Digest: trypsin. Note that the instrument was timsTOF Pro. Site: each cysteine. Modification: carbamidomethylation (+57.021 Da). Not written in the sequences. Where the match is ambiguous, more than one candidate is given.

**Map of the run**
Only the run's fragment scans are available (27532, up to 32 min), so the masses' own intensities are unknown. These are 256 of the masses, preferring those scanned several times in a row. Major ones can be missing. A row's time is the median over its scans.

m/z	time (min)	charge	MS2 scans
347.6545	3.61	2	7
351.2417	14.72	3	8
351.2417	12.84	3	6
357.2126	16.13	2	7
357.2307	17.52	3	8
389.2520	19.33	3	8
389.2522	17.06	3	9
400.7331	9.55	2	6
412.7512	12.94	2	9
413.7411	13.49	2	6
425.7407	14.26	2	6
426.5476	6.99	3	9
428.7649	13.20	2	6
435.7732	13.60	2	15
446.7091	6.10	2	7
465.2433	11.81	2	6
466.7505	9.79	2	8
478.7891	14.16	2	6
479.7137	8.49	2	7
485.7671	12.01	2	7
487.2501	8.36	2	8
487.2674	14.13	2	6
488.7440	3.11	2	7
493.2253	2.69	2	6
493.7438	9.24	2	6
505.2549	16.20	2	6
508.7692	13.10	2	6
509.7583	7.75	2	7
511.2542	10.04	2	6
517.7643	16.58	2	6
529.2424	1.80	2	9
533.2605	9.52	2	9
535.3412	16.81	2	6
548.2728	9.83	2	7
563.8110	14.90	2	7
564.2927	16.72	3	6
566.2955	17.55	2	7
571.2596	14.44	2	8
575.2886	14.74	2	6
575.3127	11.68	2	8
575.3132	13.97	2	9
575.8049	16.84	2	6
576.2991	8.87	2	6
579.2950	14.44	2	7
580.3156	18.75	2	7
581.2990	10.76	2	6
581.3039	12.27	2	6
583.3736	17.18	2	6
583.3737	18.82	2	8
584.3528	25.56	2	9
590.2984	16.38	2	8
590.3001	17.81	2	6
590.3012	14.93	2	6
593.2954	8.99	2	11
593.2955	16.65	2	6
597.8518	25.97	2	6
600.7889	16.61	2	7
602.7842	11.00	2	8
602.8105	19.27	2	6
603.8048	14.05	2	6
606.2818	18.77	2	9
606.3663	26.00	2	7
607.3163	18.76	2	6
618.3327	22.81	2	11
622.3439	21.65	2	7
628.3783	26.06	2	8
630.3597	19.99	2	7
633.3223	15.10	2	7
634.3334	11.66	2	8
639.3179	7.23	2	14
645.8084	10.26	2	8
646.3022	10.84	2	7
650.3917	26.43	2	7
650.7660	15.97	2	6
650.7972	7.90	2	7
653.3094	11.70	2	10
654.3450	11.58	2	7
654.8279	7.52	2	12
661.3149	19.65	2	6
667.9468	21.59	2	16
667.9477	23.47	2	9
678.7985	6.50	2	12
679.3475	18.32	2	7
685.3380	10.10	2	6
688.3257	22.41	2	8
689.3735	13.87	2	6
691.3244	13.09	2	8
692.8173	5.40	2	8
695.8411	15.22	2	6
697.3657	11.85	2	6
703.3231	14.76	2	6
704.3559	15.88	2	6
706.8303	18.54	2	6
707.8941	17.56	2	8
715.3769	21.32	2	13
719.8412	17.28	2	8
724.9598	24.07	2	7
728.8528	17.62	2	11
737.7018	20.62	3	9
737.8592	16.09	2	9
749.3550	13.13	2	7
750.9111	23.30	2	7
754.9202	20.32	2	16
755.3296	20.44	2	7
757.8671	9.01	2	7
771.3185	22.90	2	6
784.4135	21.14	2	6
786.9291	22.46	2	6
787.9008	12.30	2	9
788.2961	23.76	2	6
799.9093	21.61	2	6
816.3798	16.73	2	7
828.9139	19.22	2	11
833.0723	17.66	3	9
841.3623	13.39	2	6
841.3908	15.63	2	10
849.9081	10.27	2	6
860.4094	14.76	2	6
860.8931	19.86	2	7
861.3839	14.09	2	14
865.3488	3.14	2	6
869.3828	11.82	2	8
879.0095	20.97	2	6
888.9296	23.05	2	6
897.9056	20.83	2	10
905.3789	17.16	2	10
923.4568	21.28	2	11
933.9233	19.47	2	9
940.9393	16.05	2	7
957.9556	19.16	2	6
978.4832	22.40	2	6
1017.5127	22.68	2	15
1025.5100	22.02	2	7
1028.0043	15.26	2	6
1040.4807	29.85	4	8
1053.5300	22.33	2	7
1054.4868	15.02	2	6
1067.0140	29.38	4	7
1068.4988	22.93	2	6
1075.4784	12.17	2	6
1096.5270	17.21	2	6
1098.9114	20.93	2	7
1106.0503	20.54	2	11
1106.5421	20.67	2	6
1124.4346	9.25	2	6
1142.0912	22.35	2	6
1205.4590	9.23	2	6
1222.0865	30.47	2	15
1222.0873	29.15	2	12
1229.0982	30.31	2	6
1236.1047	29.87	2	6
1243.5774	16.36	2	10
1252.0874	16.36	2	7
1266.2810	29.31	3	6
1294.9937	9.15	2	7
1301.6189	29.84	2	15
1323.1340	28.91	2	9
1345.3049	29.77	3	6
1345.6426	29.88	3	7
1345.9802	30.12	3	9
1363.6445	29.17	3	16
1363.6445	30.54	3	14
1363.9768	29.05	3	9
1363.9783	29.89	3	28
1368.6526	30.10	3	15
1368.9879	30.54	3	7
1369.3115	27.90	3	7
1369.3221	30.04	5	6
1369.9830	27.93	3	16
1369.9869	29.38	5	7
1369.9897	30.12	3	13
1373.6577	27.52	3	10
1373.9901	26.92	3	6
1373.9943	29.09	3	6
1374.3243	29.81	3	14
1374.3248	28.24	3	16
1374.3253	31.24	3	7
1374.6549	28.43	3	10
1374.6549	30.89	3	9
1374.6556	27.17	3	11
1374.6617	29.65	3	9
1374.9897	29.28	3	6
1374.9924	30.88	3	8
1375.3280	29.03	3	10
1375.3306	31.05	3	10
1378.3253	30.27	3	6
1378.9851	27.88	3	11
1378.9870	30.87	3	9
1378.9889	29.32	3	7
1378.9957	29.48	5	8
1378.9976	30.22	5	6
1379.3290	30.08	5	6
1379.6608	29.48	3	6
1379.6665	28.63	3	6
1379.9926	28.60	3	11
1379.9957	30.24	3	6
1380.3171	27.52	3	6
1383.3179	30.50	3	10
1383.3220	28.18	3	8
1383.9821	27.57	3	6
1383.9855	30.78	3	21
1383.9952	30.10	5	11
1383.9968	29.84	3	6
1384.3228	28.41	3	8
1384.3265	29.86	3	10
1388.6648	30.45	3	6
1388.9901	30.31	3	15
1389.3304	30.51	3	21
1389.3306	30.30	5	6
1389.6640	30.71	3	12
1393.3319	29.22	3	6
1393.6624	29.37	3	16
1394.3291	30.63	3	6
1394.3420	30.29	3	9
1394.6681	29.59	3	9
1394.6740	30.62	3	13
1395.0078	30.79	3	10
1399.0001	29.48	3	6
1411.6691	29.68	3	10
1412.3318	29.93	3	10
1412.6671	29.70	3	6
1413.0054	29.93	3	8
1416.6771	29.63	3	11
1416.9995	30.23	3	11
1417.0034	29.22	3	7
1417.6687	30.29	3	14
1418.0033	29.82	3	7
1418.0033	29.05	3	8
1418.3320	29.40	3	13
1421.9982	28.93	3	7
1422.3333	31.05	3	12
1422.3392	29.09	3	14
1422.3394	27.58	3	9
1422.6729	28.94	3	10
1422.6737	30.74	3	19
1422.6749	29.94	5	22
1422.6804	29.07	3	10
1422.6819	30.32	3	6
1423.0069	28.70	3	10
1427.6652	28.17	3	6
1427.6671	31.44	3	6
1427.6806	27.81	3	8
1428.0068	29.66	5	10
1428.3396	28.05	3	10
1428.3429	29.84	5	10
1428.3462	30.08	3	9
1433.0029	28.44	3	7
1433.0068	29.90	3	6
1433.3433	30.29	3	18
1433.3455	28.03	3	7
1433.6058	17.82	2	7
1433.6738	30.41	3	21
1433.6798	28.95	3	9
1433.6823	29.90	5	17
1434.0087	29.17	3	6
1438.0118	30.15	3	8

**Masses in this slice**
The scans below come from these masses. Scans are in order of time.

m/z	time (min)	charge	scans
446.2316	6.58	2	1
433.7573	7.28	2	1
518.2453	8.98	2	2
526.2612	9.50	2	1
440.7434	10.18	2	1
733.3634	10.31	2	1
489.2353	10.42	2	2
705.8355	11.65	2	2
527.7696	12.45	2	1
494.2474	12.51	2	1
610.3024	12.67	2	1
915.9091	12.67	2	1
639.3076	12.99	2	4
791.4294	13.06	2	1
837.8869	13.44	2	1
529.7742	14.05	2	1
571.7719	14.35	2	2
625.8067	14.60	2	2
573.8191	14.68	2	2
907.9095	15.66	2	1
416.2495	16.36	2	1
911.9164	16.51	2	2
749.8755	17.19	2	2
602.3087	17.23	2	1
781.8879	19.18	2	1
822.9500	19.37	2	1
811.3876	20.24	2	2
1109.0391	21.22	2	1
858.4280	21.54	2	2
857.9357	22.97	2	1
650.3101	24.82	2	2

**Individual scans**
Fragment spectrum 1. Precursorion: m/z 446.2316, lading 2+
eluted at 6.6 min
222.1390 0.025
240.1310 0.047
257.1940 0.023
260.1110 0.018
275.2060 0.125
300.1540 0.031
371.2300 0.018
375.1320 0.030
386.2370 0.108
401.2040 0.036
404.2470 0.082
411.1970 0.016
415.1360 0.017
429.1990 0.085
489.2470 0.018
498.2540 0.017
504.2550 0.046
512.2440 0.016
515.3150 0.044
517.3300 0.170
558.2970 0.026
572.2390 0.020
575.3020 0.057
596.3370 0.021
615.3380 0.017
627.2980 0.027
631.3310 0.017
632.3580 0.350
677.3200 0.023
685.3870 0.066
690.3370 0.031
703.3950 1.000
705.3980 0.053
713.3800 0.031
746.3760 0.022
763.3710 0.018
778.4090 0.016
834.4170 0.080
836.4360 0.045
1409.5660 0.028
Peak assignments:
275.2060: y2 +KK
404.2470: y3 +E
517.3300: y4 +I
632.3580: y5 +D
703.3950: y6 +A
375.1320: b4
257.1940: y2-H2O
386.2370: y3-H2O
615.3380: y5-NH3
685.3870: y6-H2O
300.1540: internal ADI
371.2300: internal IEK
429.1990: internal ADIE
Peptide call: GMADIEKK (confidence 99%)

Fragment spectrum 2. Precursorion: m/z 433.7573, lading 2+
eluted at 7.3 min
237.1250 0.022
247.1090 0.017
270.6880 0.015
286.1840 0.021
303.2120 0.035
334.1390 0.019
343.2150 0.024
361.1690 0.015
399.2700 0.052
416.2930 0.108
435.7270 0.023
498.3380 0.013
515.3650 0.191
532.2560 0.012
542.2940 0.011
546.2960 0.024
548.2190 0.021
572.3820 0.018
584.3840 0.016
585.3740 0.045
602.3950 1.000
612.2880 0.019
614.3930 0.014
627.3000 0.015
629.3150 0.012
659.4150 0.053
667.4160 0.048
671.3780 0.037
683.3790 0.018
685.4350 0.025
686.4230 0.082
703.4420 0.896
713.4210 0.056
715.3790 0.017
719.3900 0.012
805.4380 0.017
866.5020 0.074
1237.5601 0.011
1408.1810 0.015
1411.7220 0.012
Peak assignments:
303.2120: y2 +KR
416.2930: y3 +L
515.3650: y4 +V
602.3950: y5 +S
703.4420: y6 +T
286.1840: y2-NH3
399.2700: y3-NH3
498.3380: y4-NH3
584.3840: y5-H2O
585.3740: y5-NH3
685.4350: y6-H2O
247.1090: b2-H2O
334.1390: b3-H2O
237.1250: a2
866.5020: precursor
Peptide call: YTSVLKR (confidence 99%)

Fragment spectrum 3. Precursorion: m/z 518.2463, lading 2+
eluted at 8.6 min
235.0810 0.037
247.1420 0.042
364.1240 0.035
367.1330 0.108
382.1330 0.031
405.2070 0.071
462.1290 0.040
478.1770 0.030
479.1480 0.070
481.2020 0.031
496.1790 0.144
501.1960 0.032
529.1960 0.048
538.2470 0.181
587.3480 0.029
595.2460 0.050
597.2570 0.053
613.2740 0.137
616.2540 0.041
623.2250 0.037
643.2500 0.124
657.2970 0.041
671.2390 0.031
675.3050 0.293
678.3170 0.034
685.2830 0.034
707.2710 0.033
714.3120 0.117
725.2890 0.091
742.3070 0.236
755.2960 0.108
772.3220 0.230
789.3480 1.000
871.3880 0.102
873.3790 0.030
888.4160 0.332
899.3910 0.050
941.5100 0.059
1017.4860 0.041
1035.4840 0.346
Peak assignments:
538.2470: y4
675.3050: y5 +H
789.3480: y6 +N
888.4160: y7 +V
247.1420: b2 +FV
613.2740: b5 +NHD
742.3070: b6 +E
405.2070: y3-H2O
657.2970: y5-H2O
772.3220: y6-NH3
871.3880: y7-NH3
725.2890: b6-NH3
714.3120: a6
1035.4840: precursor
364.1240: internal HDE-H2O
367.1330: internal NHD
382.1330: internal HDE
496.1790: internal NHDE
Peptide call: FVNHDEFK (confidence 99%)

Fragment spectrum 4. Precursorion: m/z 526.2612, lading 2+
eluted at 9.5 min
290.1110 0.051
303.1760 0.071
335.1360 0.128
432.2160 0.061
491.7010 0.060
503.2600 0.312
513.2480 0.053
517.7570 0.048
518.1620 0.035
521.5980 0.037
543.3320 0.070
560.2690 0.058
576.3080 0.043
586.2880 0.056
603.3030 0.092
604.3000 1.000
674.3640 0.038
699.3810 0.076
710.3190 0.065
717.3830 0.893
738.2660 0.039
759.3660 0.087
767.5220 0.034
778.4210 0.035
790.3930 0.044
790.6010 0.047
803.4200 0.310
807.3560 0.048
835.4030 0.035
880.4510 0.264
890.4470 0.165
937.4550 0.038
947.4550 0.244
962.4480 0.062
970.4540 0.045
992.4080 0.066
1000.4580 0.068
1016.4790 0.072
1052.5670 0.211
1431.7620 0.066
Peak assignments:
303.1760: y2 +QR
432.2160: y3 +E
503.2600: y4 +A
604.3000: y5 +T
717.3830: y6 +L
880.4510: y7 +Y
937.4550: y8 +G
335.1360: b3 +NGY
586.2880: y5-H2O
699.3810: y6-H2O
517.7570: precursor-NH3²⁺
Peptide call: NGYLTAEQR (confidence 99%)

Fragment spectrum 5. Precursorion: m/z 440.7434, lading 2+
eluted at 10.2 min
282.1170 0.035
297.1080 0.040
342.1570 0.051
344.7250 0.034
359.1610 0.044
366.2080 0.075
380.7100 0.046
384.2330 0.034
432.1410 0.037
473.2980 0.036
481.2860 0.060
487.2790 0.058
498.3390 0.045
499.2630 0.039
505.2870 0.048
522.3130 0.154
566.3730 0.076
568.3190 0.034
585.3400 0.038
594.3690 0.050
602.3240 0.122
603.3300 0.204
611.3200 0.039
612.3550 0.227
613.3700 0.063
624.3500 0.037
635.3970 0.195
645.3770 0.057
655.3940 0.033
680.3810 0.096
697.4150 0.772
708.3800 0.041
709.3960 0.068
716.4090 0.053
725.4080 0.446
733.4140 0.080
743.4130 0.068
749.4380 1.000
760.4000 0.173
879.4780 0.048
Peak assignments:
366.2080: y3 +PLH
522.3130: y4 +R
635.3970: y5 +I
749.4380: y6 +N
725.4080: b6
505.2870: y4-NH3
708.3800: b6-NH3
697.4150: a6
384.2330: internal NIR
481.2860: internal NIRP
Peptide call: MNIRPLH (confidence 99%)

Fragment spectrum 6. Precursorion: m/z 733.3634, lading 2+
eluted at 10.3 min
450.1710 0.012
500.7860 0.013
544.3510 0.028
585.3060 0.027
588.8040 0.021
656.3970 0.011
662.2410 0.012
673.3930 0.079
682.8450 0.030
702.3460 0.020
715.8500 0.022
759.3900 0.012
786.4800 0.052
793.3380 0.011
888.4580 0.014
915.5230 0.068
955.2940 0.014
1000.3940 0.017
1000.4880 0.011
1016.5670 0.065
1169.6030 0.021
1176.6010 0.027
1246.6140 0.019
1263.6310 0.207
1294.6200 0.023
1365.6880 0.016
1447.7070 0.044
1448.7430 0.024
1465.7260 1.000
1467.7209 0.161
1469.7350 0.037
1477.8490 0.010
Peak assignments:
544.3510: y4
673.3930: y5 +E
786.4800: y6 +I
915.5230: y7 +E
1016.5670: y8 +T
1176.6010: y9 +C
588.8040: y9²⁺
1263.6310: y10 +S
682.8450: y11²⁺ +T
793.3380: b7
1246.6140: y10-NH3
662.2410: b6-H2O
1465.7260: precursor
Peptide call: TTSCTEIEQLRK (confidence 99%)

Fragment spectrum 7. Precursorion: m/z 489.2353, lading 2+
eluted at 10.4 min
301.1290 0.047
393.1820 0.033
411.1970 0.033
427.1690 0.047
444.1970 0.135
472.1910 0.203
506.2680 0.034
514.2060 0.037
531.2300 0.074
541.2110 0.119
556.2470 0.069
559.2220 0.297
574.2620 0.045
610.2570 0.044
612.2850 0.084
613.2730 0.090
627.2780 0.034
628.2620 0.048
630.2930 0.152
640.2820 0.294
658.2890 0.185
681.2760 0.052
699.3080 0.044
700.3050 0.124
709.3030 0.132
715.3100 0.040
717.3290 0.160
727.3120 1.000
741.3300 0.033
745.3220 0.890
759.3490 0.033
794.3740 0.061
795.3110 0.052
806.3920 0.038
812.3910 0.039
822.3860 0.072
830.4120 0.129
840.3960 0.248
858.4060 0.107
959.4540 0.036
Peak assignments:
806.3920: y7
472.1910: b4
559.2220: b5 +S
658.2890: b6 +V
745.3220: b7 +S
858.4060: b8 +I
541.2110: b5-H2O
640.2820: b6-H2O
727.3120: b7-H2O
840.3960: b8-H2O
444.1970: a4
531.2300: a5
630.2930: a6
717.3290: a7
830.4120: a8
301.1290: internal YH
411.1970: internal HSVS
Peptide call: GNYHSVSIT (confidence 99%)

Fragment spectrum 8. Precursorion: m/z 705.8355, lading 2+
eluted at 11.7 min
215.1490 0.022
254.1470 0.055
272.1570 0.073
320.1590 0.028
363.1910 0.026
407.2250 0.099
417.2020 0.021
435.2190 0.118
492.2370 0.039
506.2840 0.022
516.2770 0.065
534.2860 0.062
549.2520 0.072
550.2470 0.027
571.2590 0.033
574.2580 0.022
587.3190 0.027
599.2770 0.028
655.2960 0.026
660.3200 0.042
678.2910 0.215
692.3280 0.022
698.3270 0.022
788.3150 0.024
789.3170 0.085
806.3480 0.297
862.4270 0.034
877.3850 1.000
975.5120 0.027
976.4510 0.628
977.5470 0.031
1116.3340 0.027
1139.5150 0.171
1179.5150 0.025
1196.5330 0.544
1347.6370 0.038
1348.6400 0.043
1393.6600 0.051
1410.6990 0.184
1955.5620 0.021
Peak assignments:
363.1910: y3 +SEK
549.2520: y5 +GE
678.2910: y6 +E
806.3480: y7 +Q
877.3850: y8 +A
976.4510: y9 +V
1139.5150: y10 +Y
1196.5330: y11 +G
272.1570: b3 +TLG
435.2190: b4 +Y
534.2860: b5 +V
862.4270: b8 +AQE
789.3170: y7-NH3
1179.5150: y11-NH3
254.1470: b3-H2O
516.2770: b5-H2O
587.3190: b6-H2O
407.2250: a4
320.1590: internal GYV
Peptide call: TLGYVAQEGESEK (confidence 99%)

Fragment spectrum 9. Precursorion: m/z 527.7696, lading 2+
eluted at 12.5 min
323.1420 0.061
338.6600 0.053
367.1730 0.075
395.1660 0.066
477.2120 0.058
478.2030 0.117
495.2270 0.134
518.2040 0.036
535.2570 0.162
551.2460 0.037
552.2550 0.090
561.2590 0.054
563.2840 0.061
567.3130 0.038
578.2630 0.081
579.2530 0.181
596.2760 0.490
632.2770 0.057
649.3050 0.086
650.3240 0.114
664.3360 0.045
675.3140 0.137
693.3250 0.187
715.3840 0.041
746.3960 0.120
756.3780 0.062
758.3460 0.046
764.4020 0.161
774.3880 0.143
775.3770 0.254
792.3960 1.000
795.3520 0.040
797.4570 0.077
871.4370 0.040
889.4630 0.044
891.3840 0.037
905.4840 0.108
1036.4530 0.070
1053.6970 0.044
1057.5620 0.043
Peak assignments:
367.1730: b3 +QTH
495.2270: b4 +Q
596.2760: b5 +T
693.3250: b6 +P
792.3960: b7 +V
905.4840: b8 +I
477.2120: b4-H2O
478.2030: b4-NH3
578.2630: b5-H2O
579.2530: b5-NH3
675.3140: b6-H2O
338.6600: b6-NH3²⁺
774.3880: b7-H2O
775.3770: b7-NH3
764.4020: a7
Peptide call: QTHQTPVIM (confidence 99%)

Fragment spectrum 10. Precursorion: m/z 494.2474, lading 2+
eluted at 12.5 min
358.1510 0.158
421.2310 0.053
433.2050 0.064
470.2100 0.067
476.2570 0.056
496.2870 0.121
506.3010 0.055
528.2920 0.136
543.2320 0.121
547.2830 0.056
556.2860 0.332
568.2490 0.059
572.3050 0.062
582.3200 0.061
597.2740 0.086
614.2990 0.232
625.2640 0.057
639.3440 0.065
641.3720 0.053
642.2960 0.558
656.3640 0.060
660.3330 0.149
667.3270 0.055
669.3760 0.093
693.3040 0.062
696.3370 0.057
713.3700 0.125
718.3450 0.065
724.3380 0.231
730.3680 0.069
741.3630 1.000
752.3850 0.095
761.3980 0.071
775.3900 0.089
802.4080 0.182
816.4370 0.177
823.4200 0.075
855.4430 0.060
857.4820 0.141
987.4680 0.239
Peak assignments:
582.3200: y5
639.3440: y6 +G
802.4080: y7 +Y
543.2320: b5
642.2960: b6 +V
741.3630: b7 +V
625.2640: b6-NH3
724.3380: b7-NH3
614.2990: a6
713.3700: a7
358.1510: internal YGH
Peptide call: GQYGHVVID (confidence 99%)

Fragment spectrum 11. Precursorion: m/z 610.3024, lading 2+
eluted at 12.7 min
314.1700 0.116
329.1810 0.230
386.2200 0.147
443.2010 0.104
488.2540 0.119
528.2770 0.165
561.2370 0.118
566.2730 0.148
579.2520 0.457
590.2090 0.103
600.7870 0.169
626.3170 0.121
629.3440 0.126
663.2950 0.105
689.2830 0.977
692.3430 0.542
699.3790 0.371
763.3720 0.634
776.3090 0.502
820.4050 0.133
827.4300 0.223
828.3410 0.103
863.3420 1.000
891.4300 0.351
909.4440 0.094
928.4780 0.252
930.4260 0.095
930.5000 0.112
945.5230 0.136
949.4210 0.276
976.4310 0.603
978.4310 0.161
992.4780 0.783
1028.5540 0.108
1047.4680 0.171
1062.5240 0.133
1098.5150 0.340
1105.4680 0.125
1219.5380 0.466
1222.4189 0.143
Peak assignments:
579.2520: y4
692.3430: y5 +I
763.3720: y6 +A
891.4300: y7 +Q
992.4780: y8 +T
329.1810: b3 +NIT
528.2770: b5 +QA
561.2370: y4-H2O
699.3790: y6-CH4SO
827.4300: y7-CH4SO
928.4780: y8-CH4SO
314.1700: internal AIE
Peptide call: NITQAIEQM[Oxidation]R (confidence 99%)

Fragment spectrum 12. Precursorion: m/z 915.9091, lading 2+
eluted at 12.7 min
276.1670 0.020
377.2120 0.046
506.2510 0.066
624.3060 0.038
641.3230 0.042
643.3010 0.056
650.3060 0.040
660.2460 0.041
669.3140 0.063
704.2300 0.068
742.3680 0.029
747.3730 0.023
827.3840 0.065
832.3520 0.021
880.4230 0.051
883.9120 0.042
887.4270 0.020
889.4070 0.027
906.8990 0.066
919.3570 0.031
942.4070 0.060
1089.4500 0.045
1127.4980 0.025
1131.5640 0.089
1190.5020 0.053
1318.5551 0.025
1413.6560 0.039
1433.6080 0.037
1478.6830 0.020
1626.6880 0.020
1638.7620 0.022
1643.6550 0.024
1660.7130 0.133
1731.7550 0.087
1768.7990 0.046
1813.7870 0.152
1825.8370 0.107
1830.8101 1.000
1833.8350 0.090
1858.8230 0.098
Peak assignments:
276.1670: y2 +TR
377.2120: y3 +T
506.2510: y4 +E
669.3140: y5 +Y
827.3840: y7 +SA
942.4070: y8 +D
1089.4500: y9 +M[Oxidation]
1190.5020: y10 +T
1318.5551: y11 +Q
1660.7130: y14 +LDN
1731.7550: y15 +A
641.3230: b6
742.3680: b7 +T
889.4070: b8 +M[Oxidation]
1643.6550: y14-NH3
624.3060: b6-NH3
883.9120: precursor-CH4SO²⁺
906.8990: precursor-H2O²⁺
1830.8101: precursor
Peptide call: VALDNQTM[Oxidation]DSAYETTR (confidence 99%)

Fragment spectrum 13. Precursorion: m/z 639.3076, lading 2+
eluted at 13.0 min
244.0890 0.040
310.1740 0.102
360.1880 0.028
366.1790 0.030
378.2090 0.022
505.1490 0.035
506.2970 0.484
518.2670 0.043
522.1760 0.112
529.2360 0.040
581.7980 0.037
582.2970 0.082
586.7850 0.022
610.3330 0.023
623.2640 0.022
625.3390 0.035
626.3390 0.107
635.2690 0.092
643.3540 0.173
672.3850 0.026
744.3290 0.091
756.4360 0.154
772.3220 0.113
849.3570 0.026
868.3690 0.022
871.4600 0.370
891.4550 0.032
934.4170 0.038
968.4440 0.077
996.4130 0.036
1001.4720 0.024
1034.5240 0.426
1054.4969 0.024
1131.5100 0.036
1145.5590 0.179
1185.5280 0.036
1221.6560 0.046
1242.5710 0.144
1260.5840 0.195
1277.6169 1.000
Peak assignments:
310.1740: y2 +YK
506.2970: y4 +PV
643.3540: y5 +H
756.4360: y6 +L
871.4600: y7 +D
1034.5240: y8 +Y
581.7980: y9²⁺ +Q
244.0890: b2 +DQ
522.1760: b4 +YD
635.2690: b5 +L
772.3220: b6 +H
968.4440: b8 +PV
1131.5100: b9 +Y
626.3390: y5-NH3
1145.5590: y9-NH3
505.1490: b4-NH3
744.3290: a6
1277.6169: precursor
360.1880: internal PVY
529.2360: internal YDLH
Peptide call: DQYDLHPVYK (confidence 99%)

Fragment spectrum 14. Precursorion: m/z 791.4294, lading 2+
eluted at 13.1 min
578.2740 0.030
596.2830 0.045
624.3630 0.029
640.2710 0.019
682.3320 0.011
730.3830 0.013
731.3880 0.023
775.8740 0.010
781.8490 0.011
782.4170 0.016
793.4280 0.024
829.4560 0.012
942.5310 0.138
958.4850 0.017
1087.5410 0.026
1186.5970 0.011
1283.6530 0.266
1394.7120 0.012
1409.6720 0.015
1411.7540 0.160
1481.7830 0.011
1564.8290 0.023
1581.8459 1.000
Peak assignments:
730.3830: y6
829.4560: y7 +V
958.4850: y8 +E
1087.5410: y9 +E
1186.5970: y10 +V
1283.6530: y11 +P
1411.7540: y12 +K
624.3630: b6
1394.7120: y12-NH3
782.4170: precursor-H2O²⁺
1581.8459: precursor
Peptide call: VAKPVEEVNAEIQR (confidence 99%)

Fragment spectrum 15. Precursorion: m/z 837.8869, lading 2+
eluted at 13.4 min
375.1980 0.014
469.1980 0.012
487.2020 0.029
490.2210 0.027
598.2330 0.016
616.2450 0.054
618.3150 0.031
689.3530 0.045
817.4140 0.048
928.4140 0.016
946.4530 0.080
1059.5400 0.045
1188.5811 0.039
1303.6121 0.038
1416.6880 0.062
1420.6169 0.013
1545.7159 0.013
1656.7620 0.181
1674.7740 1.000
Peak assignments:
375.1980: y3 +EAR
490.2210: y4 +D
618.3150: y5 +K
689.3530: y6 +A
817.4140: y7 +Q
946.4530: y8 +E
1059.5400: y9 +I
1188.5811: y10 +E
1303.6121: y11 +D
1416.6880: y12 +L
1545.7159: y13 +E
487.2020: b4
616.2450: b5 +E
469.1980: b4-H2O
598.2330: b5-H2O
1674.7740: precursor
Peptide call: EELDEIEQAKDEAR (confidence 99%)

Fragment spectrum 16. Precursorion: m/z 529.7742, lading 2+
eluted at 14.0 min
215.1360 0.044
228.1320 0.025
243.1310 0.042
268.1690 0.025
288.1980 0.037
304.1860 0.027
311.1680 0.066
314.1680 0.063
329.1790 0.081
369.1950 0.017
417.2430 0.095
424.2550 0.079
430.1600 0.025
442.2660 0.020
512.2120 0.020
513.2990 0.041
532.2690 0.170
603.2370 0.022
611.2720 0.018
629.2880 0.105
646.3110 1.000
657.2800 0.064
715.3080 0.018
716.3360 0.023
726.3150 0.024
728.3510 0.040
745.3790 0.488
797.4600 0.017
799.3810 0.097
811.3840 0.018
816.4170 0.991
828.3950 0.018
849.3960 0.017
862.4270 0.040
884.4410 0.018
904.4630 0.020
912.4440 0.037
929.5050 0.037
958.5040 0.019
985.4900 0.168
Peak assignments:
288.1980: y2 +LR
417.2430: y3 +E
532.2690: y4 +D
646.3110: y5 +N
745.3790: y6 +V
816.4170: y7 +A
929.5050: y8 +L
243.1310: b2 +EL
314.1680: b3 +A
884.4410: b8
629.2880: y5-NH3
728.3510: y6-NH3
799.3810: y7-NH3
215.1360: a2
Peptide call: ELAVNDELR (confidence 99%)

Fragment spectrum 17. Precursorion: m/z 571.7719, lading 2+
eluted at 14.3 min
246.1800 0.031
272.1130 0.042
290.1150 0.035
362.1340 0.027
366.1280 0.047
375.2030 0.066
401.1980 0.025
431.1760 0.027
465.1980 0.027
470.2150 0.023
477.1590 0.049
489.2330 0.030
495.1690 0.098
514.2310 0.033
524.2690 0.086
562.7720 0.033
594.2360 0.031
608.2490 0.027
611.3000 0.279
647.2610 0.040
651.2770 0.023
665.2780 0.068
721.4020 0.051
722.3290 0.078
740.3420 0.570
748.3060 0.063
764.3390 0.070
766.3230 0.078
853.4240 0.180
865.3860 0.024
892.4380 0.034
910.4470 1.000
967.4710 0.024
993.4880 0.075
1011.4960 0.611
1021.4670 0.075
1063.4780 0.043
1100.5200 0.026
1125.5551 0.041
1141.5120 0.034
Peak assignments:
246.1800: y2 +VK
524.2690: y4 +YD
611.3000: y5 +S
740.3420: y6 +E
853.4240: y7 +L
910.4470: y8 +G
1011.4960: y9 +T
290.1150: b3 +MTG
722.3290: y6-H2O
892.4380: y8-H2O
993.4880: y9-H2O
514.2310: b5-H2O
366.1280: internal SYD
401.1980: internal TGLE
465.1980: internal SYDV
495.1690: internal ESYD
Peptide call: MTGLESYDVK (confidence 99%)

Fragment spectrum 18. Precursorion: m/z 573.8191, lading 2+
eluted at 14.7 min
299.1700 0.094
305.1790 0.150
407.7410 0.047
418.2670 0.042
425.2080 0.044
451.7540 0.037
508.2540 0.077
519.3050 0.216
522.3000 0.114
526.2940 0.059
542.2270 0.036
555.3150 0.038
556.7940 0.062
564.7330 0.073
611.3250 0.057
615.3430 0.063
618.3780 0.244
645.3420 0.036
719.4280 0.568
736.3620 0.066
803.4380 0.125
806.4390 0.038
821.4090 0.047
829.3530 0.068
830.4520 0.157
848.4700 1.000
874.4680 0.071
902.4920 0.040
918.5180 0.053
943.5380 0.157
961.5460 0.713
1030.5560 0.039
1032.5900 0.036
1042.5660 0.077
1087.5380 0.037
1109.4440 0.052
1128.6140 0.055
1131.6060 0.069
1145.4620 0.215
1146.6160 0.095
Peak assignments:
305.1790: y3 +ASK
418.2670: y4 +I
519.3050: y5 +T
618.3780: y6 +V
719.4280: y7 +T
848.4700: y8 +E
961.5460: y9 +L
1032.5900: y10 +A
299.1700: b3 +NAL
830.4520: y8-H2O
943.5380: y9-H2O
Peptide call: NALETVTIASK (confidence 99%)

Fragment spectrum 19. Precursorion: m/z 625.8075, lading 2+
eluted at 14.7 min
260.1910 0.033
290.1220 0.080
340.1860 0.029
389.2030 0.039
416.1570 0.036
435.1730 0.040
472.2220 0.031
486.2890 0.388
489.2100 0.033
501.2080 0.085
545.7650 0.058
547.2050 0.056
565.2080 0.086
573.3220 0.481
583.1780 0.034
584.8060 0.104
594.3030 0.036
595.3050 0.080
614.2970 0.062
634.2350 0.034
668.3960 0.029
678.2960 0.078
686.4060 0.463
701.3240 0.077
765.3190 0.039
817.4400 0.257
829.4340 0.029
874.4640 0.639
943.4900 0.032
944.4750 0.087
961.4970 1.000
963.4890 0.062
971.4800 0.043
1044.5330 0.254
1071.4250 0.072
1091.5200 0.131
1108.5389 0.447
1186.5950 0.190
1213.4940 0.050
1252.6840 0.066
Peak assignments:
260.1910: y2 +LK
486.2890: y4 +PE
573.3220: y5 +S
686.4060: y6 +L
817.4400: y7 +M
874.4640: y8 +G
961.4970: y9 +S
1108.5389: y10 +M[Oxidation]
565.2080: b6
678.2960: b7 +L
765.3190: b8 +S
668.3960: y6-H2O
943.4900: y9-H2O
944.4750: y9-NH3
1044.5330: y10-CH4SO
1091.5200: y10-NH3
545.7650: y10-H2O²⁺
416.1570: b5-H2O
501.2080: b6-CH4SO
547.2050: b6-H2O
614.2970: b7-CH4SO
701.3240: b8-CH4SO
340.1860: internal PEL
Peptide call: AAM[Oxidation]SGMLSPELK (confidence 99%)

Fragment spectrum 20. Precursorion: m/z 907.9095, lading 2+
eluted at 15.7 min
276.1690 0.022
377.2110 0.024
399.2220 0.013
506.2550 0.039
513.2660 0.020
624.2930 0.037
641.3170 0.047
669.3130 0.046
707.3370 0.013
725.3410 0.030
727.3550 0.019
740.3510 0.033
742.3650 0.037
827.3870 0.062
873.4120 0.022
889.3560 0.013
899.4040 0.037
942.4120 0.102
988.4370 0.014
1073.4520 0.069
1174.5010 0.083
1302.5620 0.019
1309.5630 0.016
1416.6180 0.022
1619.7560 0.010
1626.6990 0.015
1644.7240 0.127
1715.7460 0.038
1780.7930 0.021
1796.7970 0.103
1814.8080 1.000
Relative to scan 12, the neutral mass is about 16.00 Da lighter. The peaks in common include that scan's b6, b7, y2, y3, y4, y5, y7 and y8. Shifted by that mass: scan 12's b8 to 873.4120, y9 to 1073.4520, y10 to 1174.5010, y11 to 1302.5620, y14 to 1644.7240.
Peak assignments:
276.1690: y2 +TR
377.2110: y3 +T
506.2550: y4 +E
669.3130: y5 +Y
740.3510: y6 +A
827.3870: y7 +S
942.4120: y8 +D
1073.4520: y9 +M
1174.5010: y10 +T
1302.5620: y11 +Q
1416.6180: y12 +N
1644.7240: y14 +LD
1715.7460: y15 +A
399.2220: b4
513.2660: b5 +N
641.3170: b6 +Q
742.3650: b7 +T
873.4120: b8 +M
988.4370: b9 +D
1309.5630: b12 +SAY
1626.6990: y14-H2O
624.2930: b6-NH3
725.3410: b7-NH3
899.4040: precursor-NH3²⁺
1814.8080: precursor
Peptide call: VALDNQTMDSAYETTR (confidence 99%)

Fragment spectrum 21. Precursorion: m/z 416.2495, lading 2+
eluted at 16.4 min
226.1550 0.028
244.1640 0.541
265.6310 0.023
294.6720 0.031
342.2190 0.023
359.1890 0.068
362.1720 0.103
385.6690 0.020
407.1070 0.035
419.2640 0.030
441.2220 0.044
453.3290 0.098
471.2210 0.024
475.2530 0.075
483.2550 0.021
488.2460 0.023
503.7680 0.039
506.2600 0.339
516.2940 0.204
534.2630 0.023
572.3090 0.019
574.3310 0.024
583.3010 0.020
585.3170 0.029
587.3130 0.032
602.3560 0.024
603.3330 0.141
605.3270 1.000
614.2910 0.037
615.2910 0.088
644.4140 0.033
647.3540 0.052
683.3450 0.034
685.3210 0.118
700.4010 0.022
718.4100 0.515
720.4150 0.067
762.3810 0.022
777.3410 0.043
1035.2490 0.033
Peak assignments:
244.1640: y2 +PK
359.1890: y3 +D
506.2600: y4 +F
605.3270: y5 +V
718.4100: y6 +I
226.1550: y2-H2O
488.2460: y4-H2O
587.3130: y5-H2O
700.4010: y6-H2O
362.1720: internal VFD
475.2530: internal IVFD
Peptide call: IIVFDPK (confidence 99%)

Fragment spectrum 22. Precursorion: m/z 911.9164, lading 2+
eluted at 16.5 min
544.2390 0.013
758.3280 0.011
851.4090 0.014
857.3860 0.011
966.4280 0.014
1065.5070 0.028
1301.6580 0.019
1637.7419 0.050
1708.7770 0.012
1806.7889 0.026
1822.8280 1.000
Peak assignments:
851.4090: y7
966.4280: y8 +D
1065.5070: y9 +V
1637.7419: y14
1708.7770: y15 +A
544.2390: b5
758.3280: b7 +DV
857.3860: b8 +V
1822.8280: precursor
Peptide call: NAKDDDVVDAEFEEVK (confidence 90%)

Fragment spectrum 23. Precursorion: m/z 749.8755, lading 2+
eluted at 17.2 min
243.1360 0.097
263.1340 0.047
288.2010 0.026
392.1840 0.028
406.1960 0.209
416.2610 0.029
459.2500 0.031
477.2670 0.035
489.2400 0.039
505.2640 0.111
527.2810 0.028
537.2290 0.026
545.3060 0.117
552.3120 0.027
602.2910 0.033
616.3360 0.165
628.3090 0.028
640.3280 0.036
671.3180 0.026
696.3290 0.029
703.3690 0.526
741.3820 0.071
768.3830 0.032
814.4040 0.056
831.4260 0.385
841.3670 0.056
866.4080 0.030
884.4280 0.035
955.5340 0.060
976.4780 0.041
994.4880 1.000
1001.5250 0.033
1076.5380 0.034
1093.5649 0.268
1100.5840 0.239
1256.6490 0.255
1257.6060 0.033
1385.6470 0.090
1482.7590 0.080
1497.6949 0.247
Peak assignments:
288.2010: y2 +LR
416.2610: y3 +Q
545.3060: y4 +E
616.3360: y5 +A
703.3690: y6 +S
831.4260: y7 +Q
994.4880: y8 +Y
1093.5649: y9 +V
1256.6490: y10 +Y
1385.6470: y11 +E
243.1360: b2 +IE
406.1960: b3 +Y
505.2640: b4 +V
814.4040: y7-NH3
976.4780: y8-H2O
489.2400: y8-NH3²⁺
1076.5380: y9-NH3
866.4080: b7-NH3
477.2670: a4
Peptide call: IEYVYQSAEQLR (confidence 99%)

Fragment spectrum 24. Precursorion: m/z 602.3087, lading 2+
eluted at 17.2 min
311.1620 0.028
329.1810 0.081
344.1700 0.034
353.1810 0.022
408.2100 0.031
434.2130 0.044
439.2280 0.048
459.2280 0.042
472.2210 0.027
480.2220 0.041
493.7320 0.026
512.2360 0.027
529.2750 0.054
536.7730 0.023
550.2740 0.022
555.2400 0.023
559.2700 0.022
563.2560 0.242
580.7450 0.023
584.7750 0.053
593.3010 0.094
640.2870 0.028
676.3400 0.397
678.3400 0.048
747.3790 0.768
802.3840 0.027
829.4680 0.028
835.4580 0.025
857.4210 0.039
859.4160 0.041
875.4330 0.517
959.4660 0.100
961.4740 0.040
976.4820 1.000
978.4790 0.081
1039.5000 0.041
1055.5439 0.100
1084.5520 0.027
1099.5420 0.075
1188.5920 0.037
Compared with scan 11, this peptide measures about 15.99 Da lighter. The peaks in common include scan 11's b3. Moved by the same mass: scan 11's y4 to 563.2560, y5 to 676.3400, y6 to 747.3790, y7 to 875.4330, y8 to 976.4820.
Peak assignments:
434.2130: y3 +QMR
563.2560: y4 +E
676.3400: y5 +I
747.3790: y6 +A
875.4330: y7 +Q
976.4820: y8 +T
329.1810: b3 +NIT
857.4210: y7-H2O
536.7730: y9-NH3²⁺
439.2280: b4-H2O
593.3010: precursor-H2O²⁺
Peptide call: NITQAIEQMR (confidence 99%)

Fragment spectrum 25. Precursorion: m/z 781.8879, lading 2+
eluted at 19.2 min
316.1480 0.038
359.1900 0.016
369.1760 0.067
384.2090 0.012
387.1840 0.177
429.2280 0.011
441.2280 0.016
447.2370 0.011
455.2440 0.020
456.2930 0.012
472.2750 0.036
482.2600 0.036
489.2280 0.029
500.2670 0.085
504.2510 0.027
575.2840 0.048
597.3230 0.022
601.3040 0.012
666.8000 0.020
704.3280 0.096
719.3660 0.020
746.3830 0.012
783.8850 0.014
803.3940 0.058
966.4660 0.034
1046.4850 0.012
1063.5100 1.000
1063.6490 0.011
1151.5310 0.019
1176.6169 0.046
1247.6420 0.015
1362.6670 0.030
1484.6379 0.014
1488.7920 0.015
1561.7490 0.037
Peak assignments:
447.2370: y4
504.2510: y5 +G
575.2840: y6 +A
704.3280: y7 +E
803.3940: y8 +V
966.4660: y9 +Y
1063.5100: y10 +P
1176.6169: y11 +L
1247.6420: y12 +A
1362.6670: y13 +D
316.1480: b3 +SID
387.1840: b4 +A
500.2670: b5 +L
597.3230: b6 +P
429.2280: y4-H2O
1046.4850: y10-NH3
369.1760: b4-H2O
482.2600: b5-H2O
359.1900: a4
472.2750: a5
Peptide call: SIDALPYVEAGSNAR (confidence 99%)

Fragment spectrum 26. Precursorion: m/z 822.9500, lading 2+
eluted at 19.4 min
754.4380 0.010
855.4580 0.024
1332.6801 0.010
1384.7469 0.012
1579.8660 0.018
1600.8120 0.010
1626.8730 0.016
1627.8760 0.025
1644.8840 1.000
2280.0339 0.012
Peak assignments:
855.4580: b7
1384.7469: b12
Peptide call: ILRDEEVPALFTNK (confidence 60%)

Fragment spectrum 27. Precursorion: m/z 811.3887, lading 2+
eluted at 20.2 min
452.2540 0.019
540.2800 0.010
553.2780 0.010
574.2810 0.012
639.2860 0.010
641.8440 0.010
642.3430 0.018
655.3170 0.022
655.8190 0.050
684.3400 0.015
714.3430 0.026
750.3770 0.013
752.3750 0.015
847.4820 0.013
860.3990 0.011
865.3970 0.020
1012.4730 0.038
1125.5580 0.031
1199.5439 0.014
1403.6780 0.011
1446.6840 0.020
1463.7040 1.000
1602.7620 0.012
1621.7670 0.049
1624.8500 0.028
Peak assignments: no ion series assigned
Peptide call: unknown

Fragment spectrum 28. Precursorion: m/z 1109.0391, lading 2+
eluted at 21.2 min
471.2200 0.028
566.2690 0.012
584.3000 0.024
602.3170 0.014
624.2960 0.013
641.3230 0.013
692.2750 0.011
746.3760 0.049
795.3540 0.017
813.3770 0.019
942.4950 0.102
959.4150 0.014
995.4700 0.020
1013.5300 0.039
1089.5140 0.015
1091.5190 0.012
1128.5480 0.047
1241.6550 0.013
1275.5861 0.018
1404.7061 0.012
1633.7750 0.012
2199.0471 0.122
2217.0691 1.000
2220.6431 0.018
Peak assignments:
602.3170: y6
746.3760: y8 +SG
942.4950: y10 +PV
1013.5300: y11 +A
1128.5480: y12 +D
1241.6550: y13 +L
1404.7061: y14 +Y
1633.7750: y17 +GGD
995.4700: y20²⁺ +NEL
471.2200: b4
584.3000: b5 +L
641.3230: b6 +G
813.3770: b8 +GD
1089.5140: b10 +YL
1275.5861: b12 +DA
624.2960: b6-NH3
795.3540: b8-H2O
959.4150: b9-NH3
2217.0691: precursor
Peptide call: QVNELGGDYLDAPVSGGEIGAR (confidence 99%)

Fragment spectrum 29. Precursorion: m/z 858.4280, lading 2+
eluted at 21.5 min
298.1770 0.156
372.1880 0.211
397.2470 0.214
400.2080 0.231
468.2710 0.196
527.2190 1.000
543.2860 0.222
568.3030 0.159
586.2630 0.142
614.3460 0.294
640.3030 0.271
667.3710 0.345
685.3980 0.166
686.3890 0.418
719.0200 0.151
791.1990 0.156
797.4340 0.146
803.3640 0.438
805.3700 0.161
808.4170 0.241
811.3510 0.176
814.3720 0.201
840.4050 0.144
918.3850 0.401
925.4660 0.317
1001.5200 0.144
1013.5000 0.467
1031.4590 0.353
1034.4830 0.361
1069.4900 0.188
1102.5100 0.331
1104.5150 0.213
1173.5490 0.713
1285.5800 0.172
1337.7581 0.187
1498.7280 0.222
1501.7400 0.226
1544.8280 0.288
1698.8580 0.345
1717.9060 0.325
Peak assignments:
527.2190: y5
640.3030: y6 +I
803.3640: y7 +Y
918.3850: y8 +D
1031.4590: y9 +I
1102.5100: y10 +A
1173.5490: y11 +A
1501.7400: y14 +TVQ
614.3460: b6
1498.7280: b14
298.1770: b3-H2O
397.2470: b4-H2O
667.3710: b7-H2O
Peptide call: ITTVQAAIDYIN[Deamidated]GHQA (confidence 90%) or ITTVQAAIDYINGHQ[Deamidated]A (confidence 10%)
The peaks do not settle the modification site.

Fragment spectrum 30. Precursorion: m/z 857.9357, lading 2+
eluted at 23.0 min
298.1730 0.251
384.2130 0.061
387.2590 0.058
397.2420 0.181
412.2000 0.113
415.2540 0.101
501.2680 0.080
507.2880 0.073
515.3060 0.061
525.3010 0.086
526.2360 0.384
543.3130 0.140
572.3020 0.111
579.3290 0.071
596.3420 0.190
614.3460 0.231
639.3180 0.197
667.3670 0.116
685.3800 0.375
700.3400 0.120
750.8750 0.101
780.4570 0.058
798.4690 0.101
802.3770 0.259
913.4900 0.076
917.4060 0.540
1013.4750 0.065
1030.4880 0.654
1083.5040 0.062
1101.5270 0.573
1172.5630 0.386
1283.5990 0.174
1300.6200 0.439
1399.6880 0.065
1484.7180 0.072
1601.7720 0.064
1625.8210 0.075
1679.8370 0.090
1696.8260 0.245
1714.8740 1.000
Relative to scan 29, this peptide measures about 0.98 Da lighter. Recurring here: scan 29's b6. Moved by the same mass: scan 29's y5 to 526.2360, y6 to 639.3180, y7 to 802.3770, y8 to 917.4060, y9 to 1030.4880.
Peak assignments:
526.2360: y5
639.3180: y6 +I
802.3770: y7 +Y
917.4060: y8 +D
1030.4880: y9 +I
1101.5270: y10 +A
1172.5630: y11 +A
1300.6200: y12 +Q
1399.6880: y13 +V
700.3400: y13²⁺
750.8750: y14²⁺ +T
1601.7720: y15 +T
415.2540: b4
543.3130: b5 +Q
614.3460: b6 +A
685.3800: b7 +A
798.4690: b8 +I
913.4900: b9 +D
1625.8210: b15
1013.4750: y9-NH3
1083.5040: y10-H2O
1283.5990: y12-NH3
298.1730: b3-H2O
397.2420: b4-H2O
525.3010: b5-H2O
596.3420: b6-H2O
667.3670: b7-H2O
780.4570: b8-H2O
387.2590: a4
1714.8740: precursor
Peptide call: ITTVQAAIDYINGHQA (confidence 99%)

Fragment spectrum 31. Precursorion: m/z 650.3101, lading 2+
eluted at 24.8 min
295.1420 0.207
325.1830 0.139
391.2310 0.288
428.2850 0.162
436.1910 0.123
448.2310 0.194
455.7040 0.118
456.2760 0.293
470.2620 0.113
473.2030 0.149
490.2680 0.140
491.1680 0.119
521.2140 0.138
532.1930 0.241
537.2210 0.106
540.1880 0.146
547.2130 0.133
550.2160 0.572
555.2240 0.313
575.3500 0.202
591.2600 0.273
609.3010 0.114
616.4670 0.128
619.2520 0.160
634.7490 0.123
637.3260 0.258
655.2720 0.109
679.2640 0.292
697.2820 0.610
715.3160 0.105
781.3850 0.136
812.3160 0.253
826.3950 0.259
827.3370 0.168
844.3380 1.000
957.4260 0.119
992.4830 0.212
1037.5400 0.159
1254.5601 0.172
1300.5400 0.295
Peak assignments:
550.2160: y6
697.2820: y7 +F
844.3380: y8 +F
957.4260: y9 +I
456.2760: b5
532.1930: y6-H2O
679.2640: y7-H2O
827.3370: y8-NH3
325.1830: b4-H2O
428.2850: a5
Peptide call: AITGIFFGSDTGN (confidence 80%)

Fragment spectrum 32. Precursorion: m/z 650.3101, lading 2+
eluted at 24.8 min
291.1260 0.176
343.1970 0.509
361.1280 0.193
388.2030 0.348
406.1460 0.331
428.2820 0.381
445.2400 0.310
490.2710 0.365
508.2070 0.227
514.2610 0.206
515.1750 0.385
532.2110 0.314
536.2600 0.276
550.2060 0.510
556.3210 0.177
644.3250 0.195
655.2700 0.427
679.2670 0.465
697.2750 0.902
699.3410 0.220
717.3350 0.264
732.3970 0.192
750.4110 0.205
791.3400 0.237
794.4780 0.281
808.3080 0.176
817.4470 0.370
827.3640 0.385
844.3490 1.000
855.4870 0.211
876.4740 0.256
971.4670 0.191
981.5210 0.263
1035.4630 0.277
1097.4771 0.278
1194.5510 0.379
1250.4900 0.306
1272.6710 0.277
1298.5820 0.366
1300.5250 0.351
Peak assignments:
291.1260: y3 +TGN
550.2060: y6 +GSD
697.2750: y7 +F
844.3490: y8 +F
343.1970: b4
750.4110: b7 +IFF
679.2670: y7-H2O
1097.4771: y11-H2O
732.3970: b7-H2O
876.4740: b9-H2O
Peptide call: AITGIFFGSDTGN (confidence 90%)

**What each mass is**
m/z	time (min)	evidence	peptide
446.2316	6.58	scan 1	GMADIEKK
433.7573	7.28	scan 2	YTSVLKR
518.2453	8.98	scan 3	FVNHDEFK
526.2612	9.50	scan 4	NGYLTAEQR
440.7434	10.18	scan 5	MNIRPLH
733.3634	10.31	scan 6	TTSCTEIEQLRK
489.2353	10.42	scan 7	GNYHSVSIT
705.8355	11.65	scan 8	TLGYVAQEGESEK
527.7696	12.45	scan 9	QTHQTPVIM
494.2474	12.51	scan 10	GQYGHVVID
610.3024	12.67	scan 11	NITQAIEQM[Oxidation]R
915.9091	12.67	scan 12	VALDNQTM[Oxidation]DSAYETTR
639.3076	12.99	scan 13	DQYDLHPVYK
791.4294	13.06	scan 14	VAKPVEEVNAEIQR
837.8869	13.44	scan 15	EELDEIEQAKDEAR
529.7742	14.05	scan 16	ELAVNDELR
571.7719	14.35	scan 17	MTGLESYDVK
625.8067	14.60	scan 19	AAM[Oxidation]SGMLSPELK
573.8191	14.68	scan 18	NALETVTIASK
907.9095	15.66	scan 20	VALDNQTMDSAYETTR
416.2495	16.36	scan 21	IIVFDPK
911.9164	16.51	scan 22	NAKDDDVVDAEFEEVK
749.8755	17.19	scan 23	IEYVYQSAEQLR
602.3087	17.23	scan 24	NITQAIEQMR
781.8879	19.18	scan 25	SIDALPYVEAGSNAR
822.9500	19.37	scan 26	ILRDEEVPALFTNK (uncertain)
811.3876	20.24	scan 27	no label
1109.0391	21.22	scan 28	QVNELGGDYLDAPVSGGEIGAR
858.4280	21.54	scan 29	ITTVQAAIDYIN[Deamidated]GHQA (site uncertain)
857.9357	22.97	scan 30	ITTVQAAIDYINGHQA
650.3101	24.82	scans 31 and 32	AITGIFFGSDTGN